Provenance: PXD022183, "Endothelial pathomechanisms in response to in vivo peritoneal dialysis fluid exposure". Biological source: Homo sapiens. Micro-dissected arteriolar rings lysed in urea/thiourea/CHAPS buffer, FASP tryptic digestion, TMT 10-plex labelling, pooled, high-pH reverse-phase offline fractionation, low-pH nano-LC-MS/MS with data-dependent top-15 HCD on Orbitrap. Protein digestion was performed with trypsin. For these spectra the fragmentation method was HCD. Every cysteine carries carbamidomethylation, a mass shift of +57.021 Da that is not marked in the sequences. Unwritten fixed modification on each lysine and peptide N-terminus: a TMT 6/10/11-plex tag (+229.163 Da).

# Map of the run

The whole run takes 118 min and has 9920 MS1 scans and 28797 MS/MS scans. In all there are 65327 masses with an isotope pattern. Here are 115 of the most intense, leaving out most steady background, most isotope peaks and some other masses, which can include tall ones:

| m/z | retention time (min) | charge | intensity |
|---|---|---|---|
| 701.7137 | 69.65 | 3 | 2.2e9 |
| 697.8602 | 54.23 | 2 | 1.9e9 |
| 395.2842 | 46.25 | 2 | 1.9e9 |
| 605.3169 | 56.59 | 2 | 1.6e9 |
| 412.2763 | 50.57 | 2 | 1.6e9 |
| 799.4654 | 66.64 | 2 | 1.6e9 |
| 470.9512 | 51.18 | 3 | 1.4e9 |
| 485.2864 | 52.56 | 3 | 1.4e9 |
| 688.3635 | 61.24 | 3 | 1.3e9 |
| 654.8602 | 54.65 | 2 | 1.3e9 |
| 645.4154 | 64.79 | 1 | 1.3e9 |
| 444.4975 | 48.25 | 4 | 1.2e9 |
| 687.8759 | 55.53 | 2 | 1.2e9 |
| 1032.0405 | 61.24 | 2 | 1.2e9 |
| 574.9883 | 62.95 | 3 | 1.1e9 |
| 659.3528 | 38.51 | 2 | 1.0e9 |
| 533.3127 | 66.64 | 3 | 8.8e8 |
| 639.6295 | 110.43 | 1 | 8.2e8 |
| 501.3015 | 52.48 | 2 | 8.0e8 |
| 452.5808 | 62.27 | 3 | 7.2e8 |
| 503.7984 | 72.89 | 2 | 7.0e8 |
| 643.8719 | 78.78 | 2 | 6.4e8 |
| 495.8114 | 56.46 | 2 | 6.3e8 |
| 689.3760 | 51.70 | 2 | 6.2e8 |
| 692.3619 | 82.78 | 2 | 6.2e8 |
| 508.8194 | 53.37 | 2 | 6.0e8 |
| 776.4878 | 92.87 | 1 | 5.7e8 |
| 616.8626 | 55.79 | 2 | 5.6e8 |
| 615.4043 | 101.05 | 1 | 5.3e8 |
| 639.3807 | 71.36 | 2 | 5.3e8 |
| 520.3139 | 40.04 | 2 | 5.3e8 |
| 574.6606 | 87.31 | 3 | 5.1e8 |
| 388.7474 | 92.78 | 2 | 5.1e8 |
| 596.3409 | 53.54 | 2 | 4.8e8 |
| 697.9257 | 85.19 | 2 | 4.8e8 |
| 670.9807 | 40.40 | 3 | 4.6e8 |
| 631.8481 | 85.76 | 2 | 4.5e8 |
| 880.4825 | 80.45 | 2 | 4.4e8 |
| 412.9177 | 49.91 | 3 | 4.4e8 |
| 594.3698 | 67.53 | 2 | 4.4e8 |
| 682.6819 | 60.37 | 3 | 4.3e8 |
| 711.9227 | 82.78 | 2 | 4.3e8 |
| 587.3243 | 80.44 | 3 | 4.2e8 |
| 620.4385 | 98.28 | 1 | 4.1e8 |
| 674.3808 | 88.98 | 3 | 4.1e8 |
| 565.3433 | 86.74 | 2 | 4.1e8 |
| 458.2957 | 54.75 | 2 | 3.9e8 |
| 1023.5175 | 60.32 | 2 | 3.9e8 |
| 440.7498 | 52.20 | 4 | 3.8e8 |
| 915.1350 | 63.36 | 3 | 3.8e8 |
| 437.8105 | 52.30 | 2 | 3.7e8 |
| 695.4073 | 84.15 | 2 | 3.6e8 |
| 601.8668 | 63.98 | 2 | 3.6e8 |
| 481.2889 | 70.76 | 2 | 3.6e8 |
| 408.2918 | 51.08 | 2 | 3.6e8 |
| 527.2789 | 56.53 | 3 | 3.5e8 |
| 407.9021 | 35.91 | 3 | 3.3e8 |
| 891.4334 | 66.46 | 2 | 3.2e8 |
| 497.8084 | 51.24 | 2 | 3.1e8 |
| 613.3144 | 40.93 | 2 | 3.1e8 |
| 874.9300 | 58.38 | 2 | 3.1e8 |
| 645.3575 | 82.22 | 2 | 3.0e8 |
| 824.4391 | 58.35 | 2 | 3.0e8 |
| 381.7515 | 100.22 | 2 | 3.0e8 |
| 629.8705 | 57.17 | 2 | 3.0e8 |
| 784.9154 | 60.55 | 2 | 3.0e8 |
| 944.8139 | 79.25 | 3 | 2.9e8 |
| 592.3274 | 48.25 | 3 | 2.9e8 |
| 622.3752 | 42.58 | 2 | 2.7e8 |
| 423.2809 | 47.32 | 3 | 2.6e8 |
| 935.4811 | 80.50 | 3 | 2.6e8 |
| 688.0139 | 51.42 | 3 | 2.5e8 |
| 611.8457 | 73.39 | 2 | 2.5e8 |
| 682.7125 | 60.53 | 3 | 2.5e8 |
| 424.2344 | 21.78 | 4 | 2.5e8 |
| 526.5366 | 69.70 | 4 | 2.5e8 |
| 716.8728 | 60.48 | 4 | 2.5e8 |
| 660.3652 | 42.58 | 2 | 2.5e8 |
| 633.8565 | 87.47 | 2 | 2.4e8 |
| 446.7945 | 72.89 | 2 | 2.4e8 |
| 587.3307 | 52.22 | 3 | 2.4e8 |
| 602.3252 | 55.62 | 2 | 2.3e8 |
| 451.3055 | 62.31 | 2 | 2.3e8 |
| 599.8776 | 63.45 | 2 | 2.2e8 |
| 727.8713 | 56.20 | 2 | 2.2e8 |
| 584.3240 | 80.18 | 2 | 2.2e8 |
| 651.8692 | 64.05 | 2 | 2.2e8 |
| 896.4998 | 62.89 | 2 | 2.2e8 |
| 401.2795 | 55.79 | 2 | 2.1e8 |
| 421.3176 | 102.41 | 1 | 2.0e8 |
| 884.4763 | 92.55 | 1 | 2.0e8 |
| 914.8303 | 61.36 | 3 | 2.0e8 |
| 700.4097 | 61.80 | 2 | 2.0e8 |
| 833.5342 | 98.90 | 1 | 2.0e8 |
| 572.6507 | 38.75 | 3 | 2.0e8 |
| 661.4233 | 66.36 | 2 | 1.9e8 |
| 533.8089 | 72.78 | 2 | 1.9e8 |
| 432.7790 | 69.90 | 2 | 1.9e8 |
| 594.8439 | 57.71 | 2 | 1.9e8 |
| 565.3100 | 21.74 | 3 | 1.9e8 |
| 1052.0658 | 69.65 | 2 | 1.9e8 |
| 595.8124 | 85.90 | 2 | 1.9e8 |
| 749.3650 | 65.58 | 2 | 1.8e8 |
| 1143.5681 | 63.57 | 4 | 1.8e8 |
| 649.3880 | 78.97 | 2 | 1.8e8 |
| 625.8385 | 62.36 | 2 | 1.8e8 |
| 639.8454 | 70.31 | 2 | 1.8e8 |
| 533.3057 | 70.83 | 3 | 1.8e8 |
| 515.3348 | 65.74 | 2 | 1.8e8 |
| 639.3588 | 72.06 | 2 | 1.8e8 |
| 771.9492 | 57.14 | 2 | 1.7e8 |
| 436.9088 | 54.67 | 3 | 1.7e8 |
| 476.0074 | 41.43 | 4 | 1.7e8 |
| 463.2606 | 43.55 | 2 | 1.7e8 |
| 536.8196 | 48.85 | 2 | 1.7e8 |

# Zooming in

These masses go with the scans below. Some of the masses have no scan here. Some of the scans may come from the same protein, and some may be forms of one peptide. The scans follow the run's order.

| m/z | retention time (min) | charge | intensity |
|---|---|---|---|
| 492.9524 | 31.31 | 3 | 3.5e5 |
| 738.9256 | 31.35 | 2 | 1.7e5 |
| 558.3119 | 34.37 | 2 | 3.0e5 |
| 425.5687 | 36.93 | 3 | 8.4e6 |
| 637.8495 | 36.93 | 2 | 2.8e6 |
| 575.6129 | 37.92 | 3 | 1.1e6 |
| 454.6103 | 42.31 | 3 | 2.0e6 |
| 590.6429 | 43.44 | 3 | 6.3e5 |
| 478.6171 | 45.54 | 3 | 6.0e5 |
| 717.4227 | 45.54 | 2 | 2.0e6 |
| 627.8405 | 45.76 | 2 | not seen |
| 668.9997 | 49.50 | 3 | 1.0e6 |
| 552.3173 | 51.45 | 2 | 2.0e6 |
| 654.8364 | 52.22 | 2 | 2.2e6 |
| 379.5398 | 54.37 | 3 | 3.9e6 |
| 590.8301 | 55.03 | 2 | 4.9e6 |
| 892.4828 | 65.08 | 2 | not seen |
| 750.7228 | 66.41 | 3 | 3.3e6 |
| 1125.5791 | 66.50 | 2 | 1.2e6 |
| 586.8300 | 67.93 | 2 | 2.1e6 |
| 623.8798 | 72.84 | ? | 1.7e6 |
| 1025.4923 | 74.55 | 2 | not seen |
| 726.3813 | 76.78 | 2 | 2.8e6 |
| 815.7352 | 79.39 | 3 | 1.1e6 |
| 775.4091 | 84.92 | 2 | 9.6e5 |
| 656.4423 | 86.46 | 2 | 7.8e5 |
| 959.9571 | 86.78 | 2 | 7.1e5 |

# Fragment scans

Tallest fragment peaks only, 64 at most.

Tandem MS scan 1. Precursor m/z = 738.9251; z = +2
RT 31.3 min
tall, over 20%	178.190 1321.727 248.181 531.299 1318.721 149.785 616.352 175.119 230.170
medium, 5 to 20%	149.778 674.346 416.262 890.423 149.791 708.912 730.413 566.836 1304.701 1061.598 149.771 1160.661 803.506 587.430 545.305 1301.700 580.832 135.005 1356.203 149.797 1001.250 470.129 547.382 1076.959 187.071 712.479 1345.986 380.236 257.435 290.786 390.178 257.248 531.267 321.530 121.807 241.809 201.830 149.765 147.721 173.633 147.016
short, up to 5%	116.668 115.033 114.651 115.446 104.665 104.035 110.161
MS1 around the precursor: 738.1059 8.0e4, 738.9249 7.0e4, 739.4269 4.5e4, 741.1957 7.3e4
Interpreted peaks: 175.119 -> y1 +R, 416.262 -> y4 +VAA, 545.305 -> y5 +E, 674.346 -> y6 +E, 890.423 -> y8 +SE, 587.430 -> b1 +K, 803.506 -> b3 +SE, 1061.598 -> b5 +EE, 531.299 -> b5++, 1160.661 -> b6 +V, 580.832 -> b6++, 616.352 -> b7++ +A, 730.413 -> parent-NH3++, 230.170 -> tag ion
Candidates: {"KSEEEVAAR": "99%"}
From: Lactotransferrin (LTF, P02788)

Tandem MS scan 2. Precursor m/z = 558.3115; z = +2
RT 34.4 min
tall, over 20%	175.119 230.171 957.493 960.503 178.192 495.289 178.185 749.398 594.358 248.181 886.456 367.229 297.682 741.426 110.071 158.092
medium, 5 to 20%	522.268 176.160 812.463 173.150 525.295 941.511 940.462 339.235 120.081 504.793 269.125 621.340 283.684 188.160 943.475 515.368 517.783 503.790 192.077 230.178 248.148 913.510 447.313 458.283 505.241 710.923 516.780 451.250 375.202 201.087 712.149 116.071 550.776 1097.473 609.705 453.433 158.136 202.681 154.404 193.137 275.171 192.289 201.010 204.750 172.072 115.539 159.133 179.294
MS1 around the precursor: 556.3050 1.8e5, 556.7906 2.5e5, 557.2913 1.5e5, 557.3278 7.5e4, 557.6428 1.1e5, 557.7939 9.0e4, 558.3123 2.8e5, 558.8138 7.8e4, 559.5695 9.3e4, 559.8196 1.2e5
Interpreted peaks: 175.119 -> y1 +R, 375.202 -> y3 +AE, 522.268 -> y4 +F, 621.340 -> y5 +V, 749.398 -> y6 +Q, 367.229 -> b1 +H, 495.289 -> b2 +Q, 594.358 -> b3 +V, 741.426 -> b4 +F, 812.463 -> b5 +A, 941.511 -> b6 +E, 158.092 -> y1-NH3, 505.241 -> y4-NH3, 339.235 -> a1, 913.510 -> a6, 110.071 -> immonium H, 120.081 -> immonium F, 230.171 -> tag ion
Candidates: {"HQVFAER": "99%"}
From: Endonuclease/exonuclease/phosphatase family domain-containing protein 1 (EEPD1, Q7L9B9)

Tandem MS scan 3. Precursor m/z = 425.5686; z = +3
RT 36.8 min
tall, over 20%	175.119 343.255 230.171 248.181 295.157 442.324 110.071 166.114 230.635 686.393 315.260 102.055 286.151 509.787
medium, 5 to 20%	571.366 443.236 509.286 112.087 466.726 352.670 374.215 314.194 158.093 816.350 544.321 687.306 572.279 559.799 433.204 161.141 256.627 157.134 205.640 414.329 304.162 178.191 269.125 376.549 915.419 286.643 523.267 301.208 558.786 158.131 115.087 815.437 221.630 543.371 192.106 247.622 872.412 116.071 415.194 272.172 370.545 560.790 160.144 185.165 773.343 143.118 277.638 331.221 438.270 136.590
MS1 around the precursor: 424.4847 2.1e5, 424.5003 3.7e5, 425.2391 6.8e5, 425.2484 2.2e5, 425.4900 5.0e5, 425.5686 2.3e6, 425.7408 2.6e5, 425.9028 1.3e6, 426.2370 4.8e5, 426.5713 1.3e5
Interpreted peaks: 175.119 -> y1 +R, 331.221 -> y2 +R, 166.114 -> y2++, 230.635 -> y3++ +E, 295.157 -> y4++ +E, 352.670 -> y5++ +D, 466.726 -> y7++ +VE, 343.255 -> b1 +L, 442.324 -> b2 +V, 571.366 -> b3 +E, 686.393 -> b4 +D, 815.437 -> b5 +E, 158.093 -> y1-NH3, 314.194 -> y2-NH3, 443.236 -> y3-NH3, 221.630 -> y3-H2O++, 572.279 -> y4-NH3, 286.151 -> y4-H2O++, 286.643 -> y4-NH3++, 687.306 -> y5-NH3, 816.350 -> y6-NH3, 915.419 -> y7-NH3, 315.260 -> a1, 414.329 -> a2, 543.371 -> a3, 415.194 -> int(EER), 102.055 -> immonium E, 112.087 -> immonium R-NH3, 230.171 -> tag ion
Candidates: {"LVEDEERR": "99%"}
From: Cytoplasmic dynein 1 heavy chain 1 (DYNC1H1, Q14204)

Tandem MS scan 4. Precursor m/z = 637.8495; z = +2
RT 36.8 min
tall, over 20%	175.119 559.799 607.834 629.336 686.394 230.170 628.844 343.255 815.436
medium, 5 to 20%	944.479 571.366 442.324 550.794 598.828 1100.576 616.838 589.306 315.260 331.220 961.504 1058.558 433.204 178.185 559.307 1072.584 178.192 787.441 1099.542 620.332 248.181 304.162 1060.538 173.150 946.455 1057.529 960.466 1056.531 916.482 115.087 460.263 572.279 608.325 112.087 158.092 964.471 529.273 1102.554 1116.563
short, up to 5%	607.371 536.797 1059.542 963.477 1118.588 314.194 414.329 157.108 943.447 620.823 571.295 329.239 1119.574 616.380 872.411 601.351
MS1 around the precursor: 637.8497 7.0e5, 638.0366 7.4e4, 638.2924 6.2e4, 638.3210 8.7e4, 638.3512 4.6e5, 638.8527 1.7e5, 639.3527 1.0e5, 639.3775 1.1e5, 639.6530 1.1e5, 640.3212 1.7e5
Same neutral mass as scan 3, at another charge and at about the same time. Shared peaks include scan 3's b1, b2, b3, b4, b5, y1 and y2.
Interpreted peaks: 175.119 -> y1 +R, 331.220 -> y2 +R, 460.263 -> y3 +E, 589.306 -> y4 +E, 343.255 -> b1 +L, 442.324 -> b2 +V, 571.366 -> b3 +E, 686.394 -> b4 +D, 815.436 -> b5 +E, 944.479 -> b6 +E, 1100.576 -> b7 +R, 550.794 -> b7++, 157.108 -> y1-H2O, 158.092 -> y1-NH3, 314.194 -> y2-NH3, 571.295 -> y4-H2O, 572.279 -> y4-NH3, 315.260 -> a1, 414.329 -> a2, 787.441 -> a5, 916.482 -> a6, 1072.584 -> a7, 628.844 -> parent-H2O++, 629.336 -> parent-NH3++, 112.087 -> immonium R-NH3, 230.170 -> tag ion
Candidates: {"LVEDEERR": "99%"}
From: Cytoplasmic dynein 1 heavy chain 1 (DYNC1H1, Q14204)

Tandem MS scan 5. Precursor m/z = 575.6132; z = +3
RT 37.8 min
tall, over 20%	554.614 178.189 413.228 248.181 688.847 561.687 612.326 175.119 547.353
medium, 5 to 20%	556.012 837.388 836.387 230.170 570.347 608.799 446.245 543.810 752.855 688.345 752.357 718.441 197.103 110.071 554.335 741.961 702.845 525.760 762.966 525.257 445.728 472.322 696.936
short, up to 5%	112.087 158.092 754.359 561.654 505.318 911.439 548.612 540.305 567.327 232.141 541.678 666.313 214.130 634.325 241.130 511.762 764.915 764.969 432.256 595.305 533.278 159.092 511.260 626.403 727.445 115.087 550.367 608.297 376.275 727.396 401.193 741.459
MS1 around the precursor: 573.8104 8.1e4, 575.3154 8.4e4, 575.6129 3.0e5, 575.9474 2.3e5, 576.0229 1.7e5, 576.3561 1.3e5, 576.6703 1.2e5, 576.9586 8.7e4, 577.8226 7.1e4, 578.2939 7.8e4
Interpreted peaks: 175.119 -> y1 +R, 446.245 -> b2 +TD, 533.278 -> b3 +S, 634.325 -> b4 +T, 836.387 -> b6 +SD, 525.257 -> b8++ +GR, 158.092 -> y1-NH3, 612.326 -> y5-CH4SO, 112.087 -> immonium R-NH3, 159.092 -> immonium W, 230.170 -> tag ion, 525.760 -> b8++ isotope, 837.388 -> b6 isotope
Candidates: {"TDSTSDGRPAWM(ox)R": "90%"}
From: Cytoplasmic dynein 1 heavy chain 1 (DYNC1H1, Q14204)

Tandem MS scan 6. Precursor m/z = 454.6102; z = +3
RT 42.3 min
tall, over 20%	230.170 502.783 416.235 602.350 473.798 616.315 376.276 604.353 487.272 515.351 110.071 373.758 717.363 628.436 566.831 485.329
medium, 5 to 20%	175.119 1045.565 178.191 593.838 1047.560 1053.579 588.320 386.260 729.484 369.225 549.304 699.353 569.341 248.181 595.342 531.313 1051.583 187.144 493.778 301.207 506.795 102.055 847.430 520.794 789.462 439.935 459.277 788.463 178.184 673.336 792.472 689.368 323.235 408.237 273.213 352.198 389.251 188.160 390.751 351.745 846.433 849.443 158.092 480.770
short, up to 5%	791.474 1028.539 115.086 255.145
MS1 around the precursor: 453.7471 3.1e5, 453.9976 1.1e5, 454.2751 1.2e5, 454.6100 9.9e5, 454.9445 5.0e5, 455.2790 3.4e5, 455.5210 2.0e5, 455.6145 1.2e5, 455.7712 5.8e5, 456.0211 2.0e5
Interpreted peaks: 376.276 -> y1 +K, 323.235 -> y3++ +LR, 373.758 -> y4++ +T, 473.798 -> y6++ +AE, 531.313 -> y7++ +D, 301.207 -> b1 +A, 416.235 -> b2 +D, 487.272 -> b3 +A, 616.315 -> b4 +E, 717.363 -> b5 +T, 493.778 -> b7++ +LR, 515.351 -> y2-NH3, 628.436 -> y3-NH3, 729.484 -> y4-NH3, 699.353 -> b5-H2O, 273.213 -> a1, 459.277 -> a3, 588.320 -> a4, 689.368 -> a5, 102.055 -> immonium E, 230.170 -> tag ion
Candidates: {"ADAETLRK": "99%"}
From: Annexin A5 (ANXA5, P08758)

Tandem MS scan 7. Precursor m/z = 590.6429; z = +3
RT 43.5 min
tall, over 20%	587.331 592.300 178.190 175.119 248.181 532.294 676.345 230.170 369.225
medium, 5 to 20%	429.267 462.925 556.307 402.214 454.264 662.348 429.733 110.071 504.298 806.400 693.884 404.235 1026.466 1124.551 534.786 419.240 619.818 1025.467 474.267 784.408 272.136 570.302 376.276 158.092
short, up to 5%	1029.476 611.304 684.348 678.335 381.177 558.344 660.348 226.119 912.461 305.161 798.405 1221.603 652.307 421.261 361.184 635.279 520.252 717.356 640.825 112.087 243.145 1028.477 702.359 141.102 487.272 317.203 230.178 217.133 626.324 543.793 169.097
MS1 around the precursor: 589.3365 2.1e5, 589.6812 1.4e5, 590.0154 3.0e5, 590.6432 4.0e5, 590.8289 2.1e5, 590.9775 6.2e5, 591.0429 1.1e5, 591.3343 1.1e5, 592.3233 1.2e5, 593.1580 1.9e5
Interpreted peaks: 175.119 -> y1 +R, 419.240 -> y3 +PF, 587.331 -> y5 +PA, 702.359 -> y6 +D, 429.733 -> y7++ +R, 619.818 -> y11++, 317.203 -> b1 +S, 404.235 -> b2 +S, 532.294 -> b3 +Q, 912.461 -> b7, 534.786 -> b8++ +R, 592.300 -> b9++ +D, 640.825 -> b10++ +P, 676.345 -> b11++ +A, 798.405 -> b13++ +PF, 158.092 -> y1-NH3, 305.161 -> y2-NH3, 402.214 -> y3-NH3, 570.302 -> y5-NH3, 684.348 -> y6-H2O, 1124.551 -> y10-NH3, 1221.603 -> y11-NH3, 611.304 -> y11-NH3++, 504.298 -> a3, 141.102 -> int(PA-CO), 169.097 -> int(PA), 226.119 -> int(QP), 272.136 -> int(DR), 381.177 -> int(PPAD), 652.307 -> int(PPADRD), 112.087 -> immonium R-NH3, 230.170 -> tag ion
Candidates: {"SSQPPADRDPAPFR": "99%"}
From: Cleavage and polyadenylation specificity factor subunit 1 (CPSF1, Q10570)

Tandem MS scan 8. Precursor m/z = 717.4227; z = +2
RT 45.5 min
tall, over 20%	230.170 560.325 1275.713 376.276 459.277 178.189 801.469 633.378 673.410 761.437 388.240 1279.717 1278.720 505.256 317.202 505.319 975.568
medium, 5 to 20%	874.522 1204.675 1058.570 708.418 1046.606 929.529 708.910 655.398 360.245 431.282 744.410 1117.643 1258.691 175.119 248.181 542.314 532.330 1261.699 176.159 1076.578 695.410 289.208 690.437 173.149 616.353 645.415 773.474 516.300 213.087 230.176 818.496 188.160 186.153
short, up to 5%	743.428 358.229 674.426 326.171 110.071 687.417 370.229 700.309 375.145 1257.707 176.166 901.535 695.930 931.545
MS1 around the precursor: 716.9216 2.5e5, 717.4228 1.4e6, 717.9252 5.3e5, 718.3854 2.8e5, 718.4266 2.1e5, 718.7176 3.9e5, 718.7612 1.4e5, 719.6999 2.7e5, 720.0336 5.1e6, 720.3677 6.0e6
Interpreted peaks: 376.276 -> y1 +K, 505.319 -> y2 +E, 633.378 -> y3 +Q, 761.437 -> y4 +Q, 874.522 -> y5 +L, 975.568 -> y6 +T, 1046.606 -> y7 +A, 1117.643 -> y8 +A, 317.202 -> b1 +S, 388.240 -> b2 +A, 459.277 -> b3 +A, 560.325 -> b4 +T, 673.410 -> b5 +L, 801.469 -> b6 +Q, 929.529 -> b7 +Q, 1058.570 -> b8 +E, 616.353 -> y3-NH3, 743.428 -> y4-H2O, 744.410 -> y4-NH3, 370.229 -> b2-H2O, 542.314 -> b4-H2O, 655.398 -> b5-H2O, 289.208 -> a1, 360.245 -> a2, 431.282 -> a3, 532.330 -> a4, 645.415 -> a5, 773.474 -> a6, 901.535 -> a7, 708.418 -> parent-H2O++, 708.910 -> parent-NH3++, 230.170 -> tag ion
Candidates: {"SAATLQQEK": "99%"}
From: Fibulin-1 (FBLN1, P23142)

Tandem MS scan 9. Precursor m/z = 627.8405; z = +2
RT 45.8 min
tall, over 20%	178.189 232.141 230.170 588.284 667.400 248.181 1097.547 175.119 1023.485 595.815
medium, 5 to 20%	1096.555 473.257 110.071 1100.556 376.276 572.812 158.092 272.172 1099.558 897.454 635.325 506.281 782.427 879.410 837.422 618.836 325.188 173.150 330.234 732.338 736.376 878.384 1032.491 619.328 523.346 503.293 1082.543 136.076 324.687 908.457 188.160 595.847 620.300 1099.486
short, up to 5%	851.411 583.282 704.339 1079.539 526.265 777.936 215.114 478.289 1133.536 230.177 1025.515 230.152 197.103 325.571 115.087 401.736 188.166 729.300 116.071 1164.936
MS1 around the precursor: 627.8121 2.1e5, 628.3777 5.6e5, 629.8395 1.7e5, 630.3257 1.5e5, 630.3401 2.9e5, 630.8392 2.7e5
Interpreted peaks: 376.276 -> y1 +K, 523.346 -> y2 +F, 667.400 -> y4 +GS, 782.427 -> y5 +D, 897.454 -> y6 +D, 473.257 -> b2 +QD, 588.284 -> b3 +D, 732.338 -> b5 +GS, 879.410 -> b6 +F, 330.234 -> a1, 704.339 -> a5, 851.411 -> a6, 618.836 -> parent-H2O++, 619.328 -> parent-NH3++, 230.170 -> tag ion
Candidates: {"QDDGSFK": "95%"}
From: Protein-glutamine gamma-glutamyltransferase K (TGM1, P22735)

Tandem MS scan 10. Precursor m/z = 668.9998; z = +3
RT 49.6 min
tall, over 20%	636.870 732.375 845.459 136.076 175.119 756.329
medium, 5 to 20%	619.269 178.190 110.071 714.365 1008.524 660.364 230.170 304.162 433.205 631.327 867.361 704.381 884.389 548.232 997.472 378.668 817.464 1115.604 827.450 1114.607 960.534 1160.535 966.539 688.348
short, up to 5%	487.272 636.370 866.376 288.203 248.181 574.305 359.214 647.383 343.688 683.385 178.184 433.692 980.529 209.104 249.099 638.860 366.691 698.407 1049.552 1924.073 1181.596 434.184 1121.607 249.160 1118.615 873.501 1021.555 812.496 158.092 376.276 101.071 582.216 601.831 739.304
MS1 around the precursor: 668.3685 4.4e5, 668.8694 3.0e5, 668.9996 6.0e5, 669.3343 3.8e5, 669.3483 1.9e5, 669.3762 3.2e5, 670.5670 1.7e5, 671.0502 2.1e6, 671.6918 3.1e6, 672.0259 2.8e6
Interpreted peaks: 175.119 -> y1 +R, 304.162 -> y2 +E, 433.205 -> y3 +E, 548.232 -> y4 +D, 619.269 -> y5 +A, 756.329 -> y6 +H, 378.668 -> y6++, 884.389 -> y7 +Q, 997.472 -> y8 +L, 1160.535 -> y9 +Y, 359.214 -> b1 +E, 487.272 -> b2 +Q, 574.305 -> b3 +S, 631.327 -> b4 +G, 732.375 -> b5 +T, 845.459 -> b6 +I, 1008.524 -> b7 +Y, 1121.607 -> b8 +L, 158.092 -> y1-NH3, 739.304 -> y6-NH3, 866.376 -> y7-H2O, 867.361 -> y7-NH3, 433.692 -> y7-H2O++, 434.184 -> y7-NH3++, 714.365 -> b5-H2O, 827.450 -> b6-H2O, 704.381 -> a5, 817.464 -> a6, 980.529 -> a7, 209.104 -> int(HA), 101.071 -> immonium Q, 110.071 -> immonium H, 136.076 -> immonium Y, 230.170 -> tag ion
Candidates: {"EQSGTIYLQHADEER": "99%"}
From: Nuclear pore glycoprotein p62 (NUP62, P37198)

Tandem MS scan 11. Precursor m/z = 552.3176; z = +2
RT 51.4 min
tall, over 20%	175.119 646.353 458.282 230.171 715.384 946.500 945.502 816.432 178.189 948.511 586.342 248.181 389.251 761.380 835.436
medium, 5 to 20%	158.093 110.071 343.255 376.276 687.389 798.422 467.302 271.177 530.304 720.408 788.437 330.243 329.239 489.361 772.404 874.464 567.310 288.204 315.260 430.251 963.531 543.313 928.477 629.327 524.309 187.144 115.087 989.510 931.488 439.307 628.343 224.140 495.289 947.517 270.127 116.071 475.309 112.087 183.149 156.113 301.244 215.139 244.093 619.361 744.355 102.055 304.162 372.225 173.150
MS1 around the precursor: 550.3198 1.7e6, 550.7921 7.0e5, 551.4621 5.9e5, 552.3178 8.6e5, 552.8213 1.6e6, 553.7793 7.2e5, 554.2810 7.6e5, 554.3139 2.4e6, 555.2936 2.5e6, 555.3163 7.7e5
Interpreted peaks: 175.119 -> y1 +R, 288.204 -> y2 +L, 389.251 -> y3 +T, 646.353 -> y5 +QE, 761.380 -> y6 +D, 343.255 -> b1 +L, 458.282 -> b2 +D, 586.342 -> b3 +Q, 715.384 -> b4 +E, 816.432 -> b5 +T, 158.093 -> y1-NH3, 271.177 -> y2-NH3, 372.225 -> y3-NH3, 628.343 -> y5-H2O, 629.327 -> y5-NH3, 744.355 -> y6-NH3, 798.422 -> b5-H2O, 315.260 -> a1, 687.389 -> a4, 788.437 -> a5, 543.313 -> parent-H2O++, 187.144 -> int(TL-CO), 215.139 -> int(TL), 244.093 -> int(DQ), 102.055 -> immonium E, 112.087 -> immonium R-NH3, 230.171 -> tag ion
Candidates: {"LDQETLR": "99%"}
From: Ras-related protein Rab-32 (RAB32, Q13637)

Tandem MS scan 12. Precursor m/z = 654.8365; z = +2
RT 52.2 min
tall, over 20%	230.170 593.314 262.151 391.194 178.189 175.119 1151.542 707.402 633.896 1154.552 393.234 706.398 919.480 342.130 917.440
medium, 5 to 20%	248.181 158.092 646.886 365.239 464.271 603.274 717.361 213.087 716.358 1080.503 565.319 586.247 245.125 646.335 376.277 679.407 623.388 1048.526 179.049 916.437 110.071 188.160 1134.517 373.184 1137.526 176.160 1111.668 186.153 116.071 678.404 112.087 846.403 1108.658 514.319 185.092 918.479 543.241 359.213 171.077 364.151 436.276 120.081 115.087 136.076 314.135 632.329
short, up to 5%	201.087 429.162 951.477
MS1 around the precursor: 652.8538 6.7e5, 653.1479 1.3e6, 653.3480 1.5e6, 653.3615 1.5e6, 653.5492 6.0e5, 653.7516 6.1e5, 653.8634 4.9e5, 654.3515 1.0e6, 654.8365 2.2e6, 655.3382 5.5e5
Interpreted peaks: 175.119 -> y1 +R, 262.151 -> y2 +S, 391.194 -> y3 +E, 603.274 -> y5 +PD, 716.358 -> y6 +I, 916.437 -> y8 +AE, 393.234 -> b1 +Y, 464.271 -> b2 +A, 593.314 -> b3 +E, 706.398 -> b4 +I, 918.479 -> b6 +PD, 158.092 -> y1-NH3, 245.125 -> y2-NH3, 373.184 -> y3-H2O, 586.247 -> y5-NH3, 365.239 -> a1, 436.276 -> a2, 565.319 -> a3, 678.404 -> a4, 185.092 -> int(PD-CO), 201.087 -> int(AE), 213.087 -> int(PD), 342.130 -> int(PDE), 429.162 -> int(PDES), 112.087 -> immonium R-NH3, 136.076 -> immonium Y, 230.170 -> tag ion
Candidates: {"YAEIPDESR": "99%"}
From: Dedicator of cytokinesis protein 11 (DOCK11, Q5JSL3)

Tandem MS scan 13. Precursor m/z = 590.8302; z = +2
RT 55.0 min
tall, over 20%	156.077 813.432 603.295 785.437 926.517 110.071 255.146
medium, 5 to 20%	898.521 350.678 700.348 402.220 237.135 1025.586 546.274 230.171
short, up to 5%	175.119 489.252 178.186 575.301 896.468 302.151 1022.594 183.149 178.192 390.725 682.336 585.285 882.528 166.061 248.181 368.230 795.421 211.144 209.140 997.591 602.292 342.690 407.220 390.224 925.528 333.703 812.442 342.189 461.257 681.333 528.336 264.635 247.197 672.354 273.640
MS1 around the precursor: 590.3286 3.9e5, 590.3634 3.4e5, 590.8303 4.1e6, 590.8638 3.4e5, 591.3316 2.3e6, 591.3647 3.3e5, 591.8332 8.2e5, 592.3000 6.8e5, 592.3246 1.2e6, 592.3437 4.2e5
Interpreted peaks: 156.077 -> y1 +H, 255.146 -> y2 +V, 368.230 -> y3 +I, 390.224 -> y8++, 402.220 -> b2 +GD, 489.252 -> b3 +S, 546.274 -> b4 +G, 603.295 -> b5 +G, 700.348 -> b6 +P, 813.432 -> b7 +L, 926.517 -> b8 +I, 1025.586 -> b9 +V, 237.135 -> y2-H2O, 585.285 -> b5-H2O, 682.336 -> b6-H2O, 795.421 -> b7-H2O, 461.257 -> a3, 575.301 -> a5, 672.354 -> a6, 785.437 -> a7, 898.521 -> a8, 997.591 -> a9, 183.149 -> int(PL-CO), 211.144 -> int(PL), 110.071 -> immonium H, 230.171 -> tag ion
Candidates: {"GDSGGPLIVH": "99%"}
From: Complement factor B (CFB, P00751)

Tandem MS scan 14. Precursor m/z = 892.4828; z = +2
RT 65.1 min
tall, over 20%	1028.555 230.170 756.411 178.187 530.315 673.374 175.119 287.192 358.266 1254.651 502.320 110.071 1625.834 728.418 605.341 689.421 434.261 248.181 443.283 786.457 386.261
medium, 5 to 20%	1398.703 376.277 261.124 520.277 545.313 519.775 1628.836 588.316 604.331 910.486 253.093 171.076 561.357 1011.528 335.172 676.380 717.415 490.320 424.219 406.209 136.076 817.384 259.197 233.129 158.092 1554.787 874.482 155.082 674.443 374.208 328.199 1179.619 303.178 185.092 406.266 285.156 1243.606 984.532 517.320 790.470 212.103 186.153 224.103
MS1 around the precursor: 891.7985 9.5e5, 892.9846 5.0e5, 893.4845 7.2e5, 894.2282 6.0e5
Interpreted peaks: 175.119 -> y1 +R, 605.341 -> y5, 676.380 -> y6 +A, 874.482 -> y8 +PT, 1028.555 -> y10 +PG, 1254.651 -> y12 +PE, 1398.703 -> y14 +GS, 287.192 -> b1 +G, 386.261 -> b2 +V, 443.283 -> b3 +G, 530.315 -> b4 +S, 756.411 -> b6 +PE, 910.486 -> b8 +PG, 1179.619 -> b11 +PTA, 158.092 -> y1-NH3, 328.199 -> y3-NH3, 588.316 -> y5-NH3, 1011.528 -> y10-NH3, 259.197 -> a1, 358.266 -> a2, 502.320 -> a4, 728.418 -> a6, 155.082 -> int(PG), 185.092 -> int(SP), 233.129 -> int(PY-CO), 261.124 -> int(PY), 374.208 -> int(PYL), 424.219 -> int(PGPTA), 136.076 -> immonium Y, 230.170 -> tag ion
Candidates: {"GVGSPEPGPTAPYLGR": "99%"}
From: Palmitoyltransferase ZDHHC5 (ZDHHC5, Q9C0B5)

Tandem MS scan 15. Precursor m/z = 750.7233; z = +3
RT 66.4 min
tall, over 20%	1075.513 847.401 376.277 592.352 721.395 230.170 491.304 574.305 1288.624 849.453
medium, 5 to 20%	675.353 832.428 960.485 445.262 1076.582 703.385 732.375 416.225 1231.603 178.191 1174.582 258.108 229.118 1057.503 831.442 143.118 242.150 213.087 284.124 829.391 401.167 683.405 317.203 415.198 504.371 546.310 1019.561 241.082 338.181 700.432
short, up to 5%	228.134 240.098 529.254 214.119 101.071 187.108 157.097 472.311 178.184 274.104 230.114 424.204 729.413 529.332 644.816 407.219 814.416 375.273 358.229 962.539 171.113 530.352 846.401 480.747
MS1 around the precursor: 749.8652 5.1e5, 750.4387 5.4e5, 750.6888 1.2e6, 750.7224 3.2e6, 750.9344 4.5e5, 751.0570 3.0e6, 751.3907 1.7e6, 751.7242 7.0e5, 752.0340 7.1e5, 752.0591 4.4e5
Interpreted peaks: 376.277 -> y1 +K, 491.304 -> y2 +D, 592.352 -> y3 +T, 721.395 -> y4 +E, 849.453 -> y5 +Q, 962.539 -> y6 +L, 1019.561 -> y7 +G, 1076.582 -> y8 +G, 317.203 -> b1 +S, 445.262 -> b2 +Q, 574.305 -> b3 +E, 675.353 -> b4 +T, 732.375 -> b5 +G, 847.401 -> b6 +D, 960.485 -> b7 +L, 1075.513 -> b8 +D, 1174.582 -> b9 +V, 1231.603 -> b10 +G, 1288.624 -> b11 +G, 703.385 -> y4-H2O, 831.442 -> y5-H2O, 832.428 -> y5-NH3, 416.225 -> y5-H2O++, 829.391 -> b6-H2O, 1057.503 -> b8-H2O, 546.310 -> a3, 143.118 -> int(GL-CO), 157.097 -> int(VG), 171.113 -> int(GL), 214.119 -> int(VGG), 228.134 -> int(GGL), 229.118 -> int(DL), 230.114 -> int(QE-CO), 240.098 -> int(QE-H2O), 242.150 -> int(LQ), 258.108 -> int(QE), 274.104 -> int(TGD), 401.167 -> int(GDLD), 101.071 -> immonium Q, 230.170 -> tag ion
Candidates: {"SQETGDLDVGGLQETDK": "99%"}
From: Fibulin-1 (FBLN1, P23142)

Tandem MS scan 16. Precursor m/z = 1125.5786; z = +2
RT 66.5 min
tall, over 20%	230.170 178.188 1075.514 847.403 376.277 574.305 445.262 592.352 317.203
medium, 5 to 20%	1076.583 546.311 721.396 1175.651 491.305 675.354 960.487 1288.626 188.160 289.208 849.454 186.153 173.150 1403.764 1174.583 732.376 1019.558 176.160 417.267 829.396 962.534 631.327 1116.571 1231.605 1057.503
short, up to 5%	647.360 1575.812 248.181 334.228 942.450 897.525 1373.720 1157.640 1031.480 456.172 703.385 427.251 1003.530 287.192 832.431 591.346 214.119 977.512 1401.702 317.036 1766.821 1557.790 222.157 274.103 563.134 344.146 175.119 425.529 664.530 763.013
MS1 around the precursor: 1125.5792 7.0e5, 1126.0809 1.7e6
Same neutral mass as scan 15, at another charge and at about the same time. Recurring here: that scan's y1, y2, y3, y4, y5, y6, y7 and y8.
Interpreted peaks: 376.277 -> y1 +K, 491.305 -> y2 +D, 592.352 -> y3 +T, 721.396 -> y4 +E, 849.454 -> y5 +Q, 962.534 -> y6 +L, 1019.558 -> y7 +G, 1076.583 -> y8 +G, 1175.651 -> y9 +V, 1403.764 -> y11 +LD, 1575.812 -> y13 +GD, 317.203 -> b1 +S, 445.262 -> b2 +Q, 574.305 -> b3 +E, 675.354 -> b4 +T, 732.376 -> b5 +G, 847.403 -> b6 +D, 960.487 -> b7 +L, 1075.514 -> b8 +D, 1174.583 -> b9 +V, 1231.605 -> b10 +G, 1288.626 -> b11 +G, 1401.702 -> b12 +L, 703.385 -> y4-H2O, 832.431 -> y5-NH3, 1157.640 -> y9-H2O, 1557.790 -> y13-H2O, 427.251 -> b2-H2O, 829.396 -> b6-H2O, 1057.503 -> b8-H2O, 289.208 -> a1, 417.267 -> a2, 546.311 -> a3, 647.360 -> a4, 1373.720 -> a12, 1116.571 -> parent-H2O++, 214.119 -> int(VGG), 274.103 -> int(TGD), 344.146 -> int(DLD), 230.170 -> tag ion
Candidates: {"SQETGDLDVGGLQETDK": "99%"}
From: Fibulin-1 (FBLN1, P23142)

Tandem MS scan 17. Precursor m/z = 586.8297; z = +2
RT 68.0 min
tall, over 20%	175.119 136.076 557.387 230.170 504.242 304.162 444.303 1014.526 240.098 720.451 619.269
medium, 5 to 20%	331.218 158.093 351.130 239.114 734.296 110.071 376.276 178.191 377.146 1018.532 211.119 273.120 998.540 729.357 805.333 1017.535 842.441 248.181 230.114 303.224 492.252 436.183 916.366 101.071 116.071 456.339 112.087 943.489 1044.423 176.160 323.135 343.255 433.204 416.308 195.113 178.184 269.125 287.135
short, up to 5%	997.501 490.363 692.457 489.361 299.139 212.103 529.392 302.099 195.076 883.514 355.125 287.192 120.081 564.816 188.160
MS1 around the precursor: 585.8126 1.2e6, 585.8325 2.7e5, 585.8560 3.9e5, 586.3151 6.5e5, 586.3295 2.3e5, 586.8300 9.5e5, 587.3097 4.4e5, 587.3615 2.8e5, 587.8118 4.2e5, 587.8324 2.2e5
Interpreted peaks: 175.119 -> y1 +R, 729.357 -> y5, 842.441 -> y6 +I, 331.218 -> b1 +T, 444.303 -> b2 +I, 557.387 -> b3 +L, 720.451 -> b4 +Y, 883.514 -> b5 +Y, 998.540 -> b6 +D, 158.093 -> y1-NH3, 273.120 -> y2-NH3, 436.183 -> y3-NH3, 303.224 -> a1, 416.308 -> a2, 529.392 -> a3, 692.457 -> a4, 112.087 -> immonium R-NH3, 136.076 -> immonium Y, 230.170 -> tag ion
Candidates: {"TILYYDR": "99%"}
From: Isoform A of Ketohexokinase (KHK, P50053-2)

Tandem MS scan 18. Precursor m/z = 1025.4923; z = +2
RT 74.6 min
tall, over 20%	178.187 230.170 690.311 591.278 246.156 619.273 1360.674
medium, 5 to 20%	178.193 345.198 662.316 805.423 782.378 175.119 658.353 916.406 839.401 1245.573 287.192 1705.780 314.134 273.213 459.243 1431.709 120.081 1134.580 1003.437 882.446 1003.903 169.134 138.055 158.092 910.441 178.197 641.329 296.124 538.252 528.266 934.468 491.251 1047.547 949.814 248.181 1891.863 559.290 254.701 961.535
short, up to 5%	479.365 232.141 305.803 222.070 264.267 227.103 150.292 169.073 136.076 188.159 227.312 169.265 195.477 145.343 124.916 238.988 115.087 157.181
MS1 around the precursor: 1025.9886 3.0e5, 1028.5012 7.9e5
Interpreted peaks: 175.119 -> y1 +R, 246.156 -> y2 +A, 658.353 -> y6, 805.423 -> y7 +F, 934.468 -> y8 +E, 1047.547 -> y9 +I, 1134.580 -> y10 +S, 1360.674 -> y12 +PE, 1431.709 -> y13 +A, 1705.780 -> y15 +NC, 345.198 -> b1 +D, 459.243 -> b2 +N, 619.273 -> b3 +C, 690.311 -> b4 +A, 916.406 -> b6 +PE, 1003.437 -> b7 +S, 1245.573 -> b9 +IE, 158.092 -> y1-NH3, 641.329 -> y6-NH3, 591.278 -> a3, 662.316 -> a4, 227.103 -> int(PE), 296.124 -> int(PES-H2O), 314.134 -> int(PES), 120.081 -> immonium F, 230.170 -> tag ion
Candidates: {"DNCAPESIEFPVSEAR": "99%"}
From: Integrin beta-3 (ITGB3, P05106)

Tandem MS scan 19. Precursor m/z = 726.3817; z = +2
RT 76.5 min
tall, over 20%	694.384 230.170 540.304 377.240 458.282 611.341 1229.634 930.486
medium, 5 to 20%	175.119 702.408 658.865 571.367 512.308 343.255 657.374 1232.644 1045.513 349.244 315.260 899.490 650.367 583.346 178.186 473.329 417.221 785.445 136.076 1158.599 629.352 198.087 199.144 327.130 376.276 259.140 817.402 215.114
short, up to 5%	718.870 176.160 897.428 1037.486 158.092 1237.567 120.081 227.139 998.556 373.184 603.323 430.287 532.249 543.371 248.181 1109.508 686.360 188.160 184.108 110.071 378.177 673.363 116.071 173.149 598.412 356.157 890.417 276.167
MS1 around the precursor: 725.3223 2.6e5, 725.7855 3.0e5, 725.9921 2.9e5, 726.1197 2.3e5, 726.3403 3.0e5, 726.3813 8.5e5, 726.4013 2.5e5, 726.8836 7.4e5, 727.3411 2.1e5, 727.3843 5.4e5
Interpreted peaks: 175.119 -> y1 +R, 276.167 -> y2 +T, 603.323 -> y5 +NVN, 1109.508 -> y9, 343.255 -> b1 +L, 458.282 -> b2 +D, 571.367 -> b3 +L, 702.408 -> b4 +M, 158.092 -> y1-NH3, 259.140 -> y2-NH3, 373.184 -> y3-NH3, 686.360 -> y6-CH4SO, 817.402 -> y7-CH4SO, 930.486 -> y8-CH4SO, 1045.513 -> y9-CH4SO, 785.445 -> b5-CH4SO, 899.490 -> b6-CH4SO, 998.556 -> b7-CH4SO, 315.260 -> a1, 430.287 -> a2, 543.371 -> a3, 694.384 -> parent-CH4SO++, 230.170 -> tag ion
Candidates: {"LDLMM(ox)NVNTR": "95%"}
From: Hydroxysteroid dehydrogenase-like protein 2 (HSDL2, Q6YN16)

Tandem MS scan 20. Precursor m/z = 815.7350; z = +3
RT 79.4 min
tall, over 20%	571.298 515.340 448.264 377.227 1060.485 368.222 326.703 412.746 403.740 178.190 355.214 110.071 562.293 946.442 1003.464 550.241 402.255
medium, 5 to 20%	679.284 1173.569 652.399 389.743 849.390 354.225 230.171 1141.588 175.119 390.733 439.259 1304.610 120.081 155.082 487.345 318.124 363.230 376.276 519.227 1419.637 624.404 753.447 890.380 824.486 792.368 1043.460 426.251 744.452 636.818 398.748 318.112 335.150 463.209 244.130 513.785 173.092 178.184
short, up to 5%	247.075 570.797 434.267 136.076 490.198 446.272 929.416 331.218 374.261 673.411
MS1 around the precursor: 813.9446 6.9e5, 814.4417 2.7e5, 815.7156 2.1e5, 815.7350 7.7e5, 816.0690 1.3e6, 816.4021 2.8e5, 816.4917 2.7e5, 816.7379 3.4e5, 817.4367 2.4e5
Interpreted peaks: 175.119 -> y1 +R, 335.150 -> y2 +C, 463.209 -> y3 +Q, 550.241 -> y4 +S, 679.284 -> y5 +E, 792.368 -> y6 +I, 849.390 -> y7 +G, 946.442 -> y8 +P, 1003.464 -> y9 +G, 1060.485 -> y10 +G, 1173.569 -> y11 +L, 1304.610 -> y12 +M, 1419.637 -> y13 +D, 331.218 -> b1 +T, 402.255 -> b2 +A, 515.340 -> b3 +I, 652.399 -> b4 +H, 326.703 -> b4++, 753.447 -> b5 +T, 377.227 -> b5++, 824.486 -> b6 +A, 412.746 -> b6++, 448.264 -> b7++ +A, 513.785 -> b8++ +M, 1141.588 -> b9 +D, 571.298 -> b9++, 636.818 -> b10++ +M, 318.124 -> y2-NH3, 929.416 -> y8-NH3, 1043.460 -> y10-NH3, 368.222 -> b5-H2O++, 403.740 -> b6-H2O++, 439.259 -> b7-H2O++, 562.293 -> b9-H2O++, 374.261 -> a2, 487.345 -> a3, 624.404 -> a4, 155.082 -> int(GP), 173.092 -> int(TA), 244.130 -> int(TAA), 247.075 -> int(MD), 318.112 -> int(AMD), 110.071 -> immonium H, 230.171 -> tag ion
Candidates: {"TAIHTAAMDMLGGPGIESQCR": "99%"}
From: Hydroxysteroid dehydrogenase-like protein 2 (HSDL2, Q6YN16)

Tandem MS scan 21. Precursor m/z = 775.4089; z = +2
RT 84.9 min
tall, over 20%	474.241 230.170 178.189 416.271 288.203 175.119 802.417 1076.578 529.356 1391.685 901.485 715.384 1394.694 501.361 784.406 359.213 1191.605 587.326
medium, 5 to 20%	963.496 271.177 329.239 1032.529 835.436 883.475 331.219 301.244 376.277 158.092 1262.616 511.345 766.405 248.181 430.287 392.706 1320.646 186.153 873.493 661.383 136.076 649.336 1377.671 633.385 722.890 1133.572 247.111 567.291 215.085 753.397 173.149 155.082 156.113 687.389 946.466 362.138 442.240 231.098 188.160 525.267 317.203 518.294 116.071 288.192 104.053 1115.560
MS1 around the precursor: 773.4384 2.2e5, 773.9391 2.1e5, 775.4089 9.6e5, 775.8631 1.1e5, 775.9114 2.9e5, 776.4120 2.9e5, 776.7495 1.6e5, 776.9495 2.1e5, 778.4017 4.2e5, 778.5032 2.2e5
Interpreted peaks: 175.119 -> y1 +R, 288.203 -> y2 +I, 518.294 -> y4 +TE, 649.336 -> y5 +M, 835.436 -> y7 +SV, 963.496 -> y8 +Q, 1076.578 -> y9 +I, 1191.605 -> y10 +D, 359.213 -> b1 +E, 474.241 -> b2 +D, 587.326 -> b3 +I, 715.384 -> b4 +Q, 802.417 -> b5 +S, 901.485 -> b6 +V, 1032.529 -> b7 +M, 1133.572 -> b8 +T, 1262.616 -> b9 +E, 158.092 -> y1-NH3, 271.177 -> y2-NH3, 946.466 -> y8-NH3, 784.406 -> b5-H2O, 883.475 -> b6-H2O, 1115.560 -> b8-H2O, 331.219 -> a1, 687.389 -> a4, 873.493 -> a6, 766.405 -> parent-H2O++, 231.098 -> int(TE), 362.138 -> int(MTE), 104.053 -> immonium M, 230.170 -> tag ion
Candidates: {"EDIQSVMTEIR": "99%"}
From: Coatomer subunit beta (COPB1, P53618)

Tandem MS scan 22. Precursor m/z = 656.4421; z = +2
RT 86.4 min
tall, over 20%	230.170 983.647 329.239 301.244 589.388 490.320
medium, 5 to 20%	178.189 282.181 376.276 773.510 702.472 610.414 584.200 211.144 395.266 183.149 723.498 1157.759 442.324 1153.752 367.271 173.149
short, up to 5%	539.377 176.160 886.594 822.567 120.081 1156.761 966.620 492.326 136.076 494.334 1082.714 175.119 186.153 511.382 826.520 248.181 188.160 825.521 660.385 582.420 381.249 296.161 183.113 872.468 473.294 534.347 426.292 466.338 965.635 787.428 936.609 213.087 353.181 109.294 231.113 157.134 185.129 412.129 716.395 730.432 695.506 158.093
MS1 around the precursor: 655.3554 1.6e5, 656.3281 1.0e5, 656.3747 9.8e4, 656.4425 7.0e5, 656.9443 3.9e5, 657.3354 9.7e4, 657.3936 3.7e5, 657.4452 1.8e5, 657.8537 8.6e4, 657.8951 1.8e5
Interpreted peaks: 376.276 -> y1 +K, 490.320 -> y2 +N, 589.388 -> y3 +V, 702.472 -> y4 +I, 773.510 -> y5 +A, 886.594 -> y6 +L, 983.647 -> y7 +P, 492.326 -> y7++, 329.239 -> b1 +V, 426.292 -> b2 +P, 539.377 -> b3 +L, 610.414 -> b4 +A, 723.498 -> b5 +I, 822.567 -> b6 +V, 936.609 -> b7 +N, 473.294 -> y2-NH3, 966.620 -> y7-NH3, 301.244 -> a1, 511.382 -> a3, 582.420 -> a4, 695.506 -> a5, 157.134 -> int(LA-CO), 183.149 -> int(PL-CO), 185.129 -> int(LA), 211.144 -> int(PL), 282.181 -> int(PLA), 395.266 -> int(PLAI), 494.334 -> int(PLAIV), 230.170 -> tag ion
Candidates: {"VPLAIVNK": "99%"}
From: Cytoplasmic dynein 1 heavy chain 1 (DYNC1H1, Q14204)

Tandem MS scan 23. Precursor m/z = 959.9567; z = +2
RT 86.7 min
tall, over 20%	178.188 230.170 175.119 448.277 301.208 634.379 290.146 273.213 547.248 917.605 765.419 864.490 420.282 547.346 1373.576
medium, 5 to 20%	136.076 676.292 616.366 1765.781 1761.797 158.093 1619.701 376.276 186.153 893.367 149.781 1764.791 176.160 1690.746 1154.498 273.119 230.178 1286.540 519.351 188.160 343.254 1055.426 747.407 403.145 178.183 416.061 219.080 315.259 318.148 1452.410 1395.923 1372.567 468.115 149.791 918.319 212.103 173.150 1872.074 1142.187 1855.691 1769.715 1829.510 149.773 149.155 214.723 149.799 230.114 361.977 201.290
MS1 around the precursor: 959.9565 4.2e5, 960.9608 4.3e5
Interpreted peaks: 175.119 -> y1 +R, 290.146 -> y2 +D, 547.248 -> y5 +GAE, 676.292 -> y6 +E, 1055.426 -> y9 +YSE, 1154.498 -> y10 +V, 1372.567 -> y12 +SM, 301.208 -> b1 +A, 448.277 -> b2 +F, 547.346 -> b3 +V, 634.379 -> b4 +S, 765.419 -> b5 +M, 864.490 -> b6 +V, 158.093 -> y1-NH3, 273.119 -> y2-NH3, 616.366 -> b4-H2O, 747.407 -> b5-H2O, 273.213 -> a1, 420.282 -> a2, 519.351 -> a3, 219.080 -> int(SM), 318.148 -> int(VSM), 403.145 -> int(SEEG), 136.076 -> immonium Y, 230.170 -> tag ion
Candidates: {"AFVSMVYSEEGAEDR": "99%"}
From: Structural maintenance of chromosomes protein 1A (SMC1A, Q14683)

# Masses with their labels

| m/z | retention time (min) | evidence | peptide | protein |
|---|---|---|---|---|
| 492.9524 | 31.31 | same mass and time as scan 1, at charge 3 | KSEEEVAAR | LTF |
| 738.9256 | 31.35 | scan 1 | KSEEEVAAR | LTF |
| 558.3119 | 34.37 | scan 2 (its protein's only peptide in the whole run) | HQVFAER | EEPD1 (rests on one peptide) |
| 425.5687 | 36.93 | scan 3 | LVEDEERR | DYNC1H1 |
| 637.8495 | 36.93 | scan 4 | LVEDEERR | DYNC1H1 |
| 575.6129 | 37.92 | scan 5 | TDSTSDGRPAWM(ox)R | DYNC1H1 |
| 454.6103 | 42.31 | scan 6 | ADAETLRK | ANXA5 |
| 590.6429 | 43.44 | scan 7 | SSQPPADRDPAPFR | CPSF1 |
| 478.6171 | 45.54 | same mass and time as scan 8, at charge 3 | SAATLQQEK | FBLN1 |
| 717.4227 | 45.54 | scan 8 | SAATLQQEK | FBLN1 |
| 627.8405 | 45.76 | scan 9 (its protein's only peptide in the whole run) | QDDGSFK | TGM1 (rests on one peptide) |
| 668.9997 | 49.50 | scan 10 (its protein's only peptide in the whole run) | EQSGTIYLQHADEER | NUP62 (rests on one peptide) |
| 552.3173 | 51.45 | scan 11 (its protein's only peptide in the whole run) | LDQETLR | RAB32 (rests on one peptide) |
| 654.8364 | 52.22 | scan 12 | YAEIPDESR | DOCK11 |
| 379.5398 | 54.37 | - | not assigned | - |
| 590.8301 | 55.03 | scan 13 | GDSGGPLIVH | CFB |
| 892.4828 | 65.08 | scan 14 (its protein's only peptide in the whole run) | GVGSPEPGPTAPYLGR | ZDHHC5 (rests on one peptide) |
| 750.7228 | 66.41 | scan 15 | SQETGDLDVGGLQETDK | FBLN1 |
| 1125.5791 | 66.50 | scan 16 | SQETGDLDVGGLQETDK | FBLN1 |
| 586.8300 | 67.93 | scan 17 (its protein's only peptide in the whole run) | TILYYDR | KHK (rests on one peptide) |
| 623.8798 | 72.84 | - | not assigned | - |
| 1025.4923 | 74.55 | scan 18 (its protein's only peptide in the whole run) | DNCAPESIEFPVSEAR | ITGB3 (rests on one peptide) |
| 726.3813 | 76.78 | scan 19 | LDLMM(ox)NVNTR | HSDL2 |
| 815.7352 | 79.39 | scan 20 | TAIHTAAMDMLGGPGIESQCR | HSDL2 |
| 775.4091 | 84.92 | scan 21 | EDIQSVMTEIR | COPB1 |
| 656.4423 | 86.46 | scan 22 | VPLAIVNK | DYNC1H1 |
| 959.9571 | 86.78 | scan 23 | AFVSMVYSEEGAEDR | SMC1A |

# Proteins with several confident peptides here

- Scans 3, 4, 5 and 22: 3 peptides of Cytoplasmic dynein 1 heavy chain 1 (DYNC1H1, Q14204). These scans cover residues 760-767, 2837-2844 and 4366-4378 of its 4646 residues.
- Scans 8, 15 and 16: 2 peptides of Fibulin-1 (FBLN1, P23142). These scans cover residues 147-163 and 563-571 of its 703 residues.
- Scans 19 and 20: 2 peptides of Hydroxysteroid dehydrogenase-like protein 2 (HSDL2, Q6YN16). These scans cover residues 118-127 and 199-219 of its 418 residues.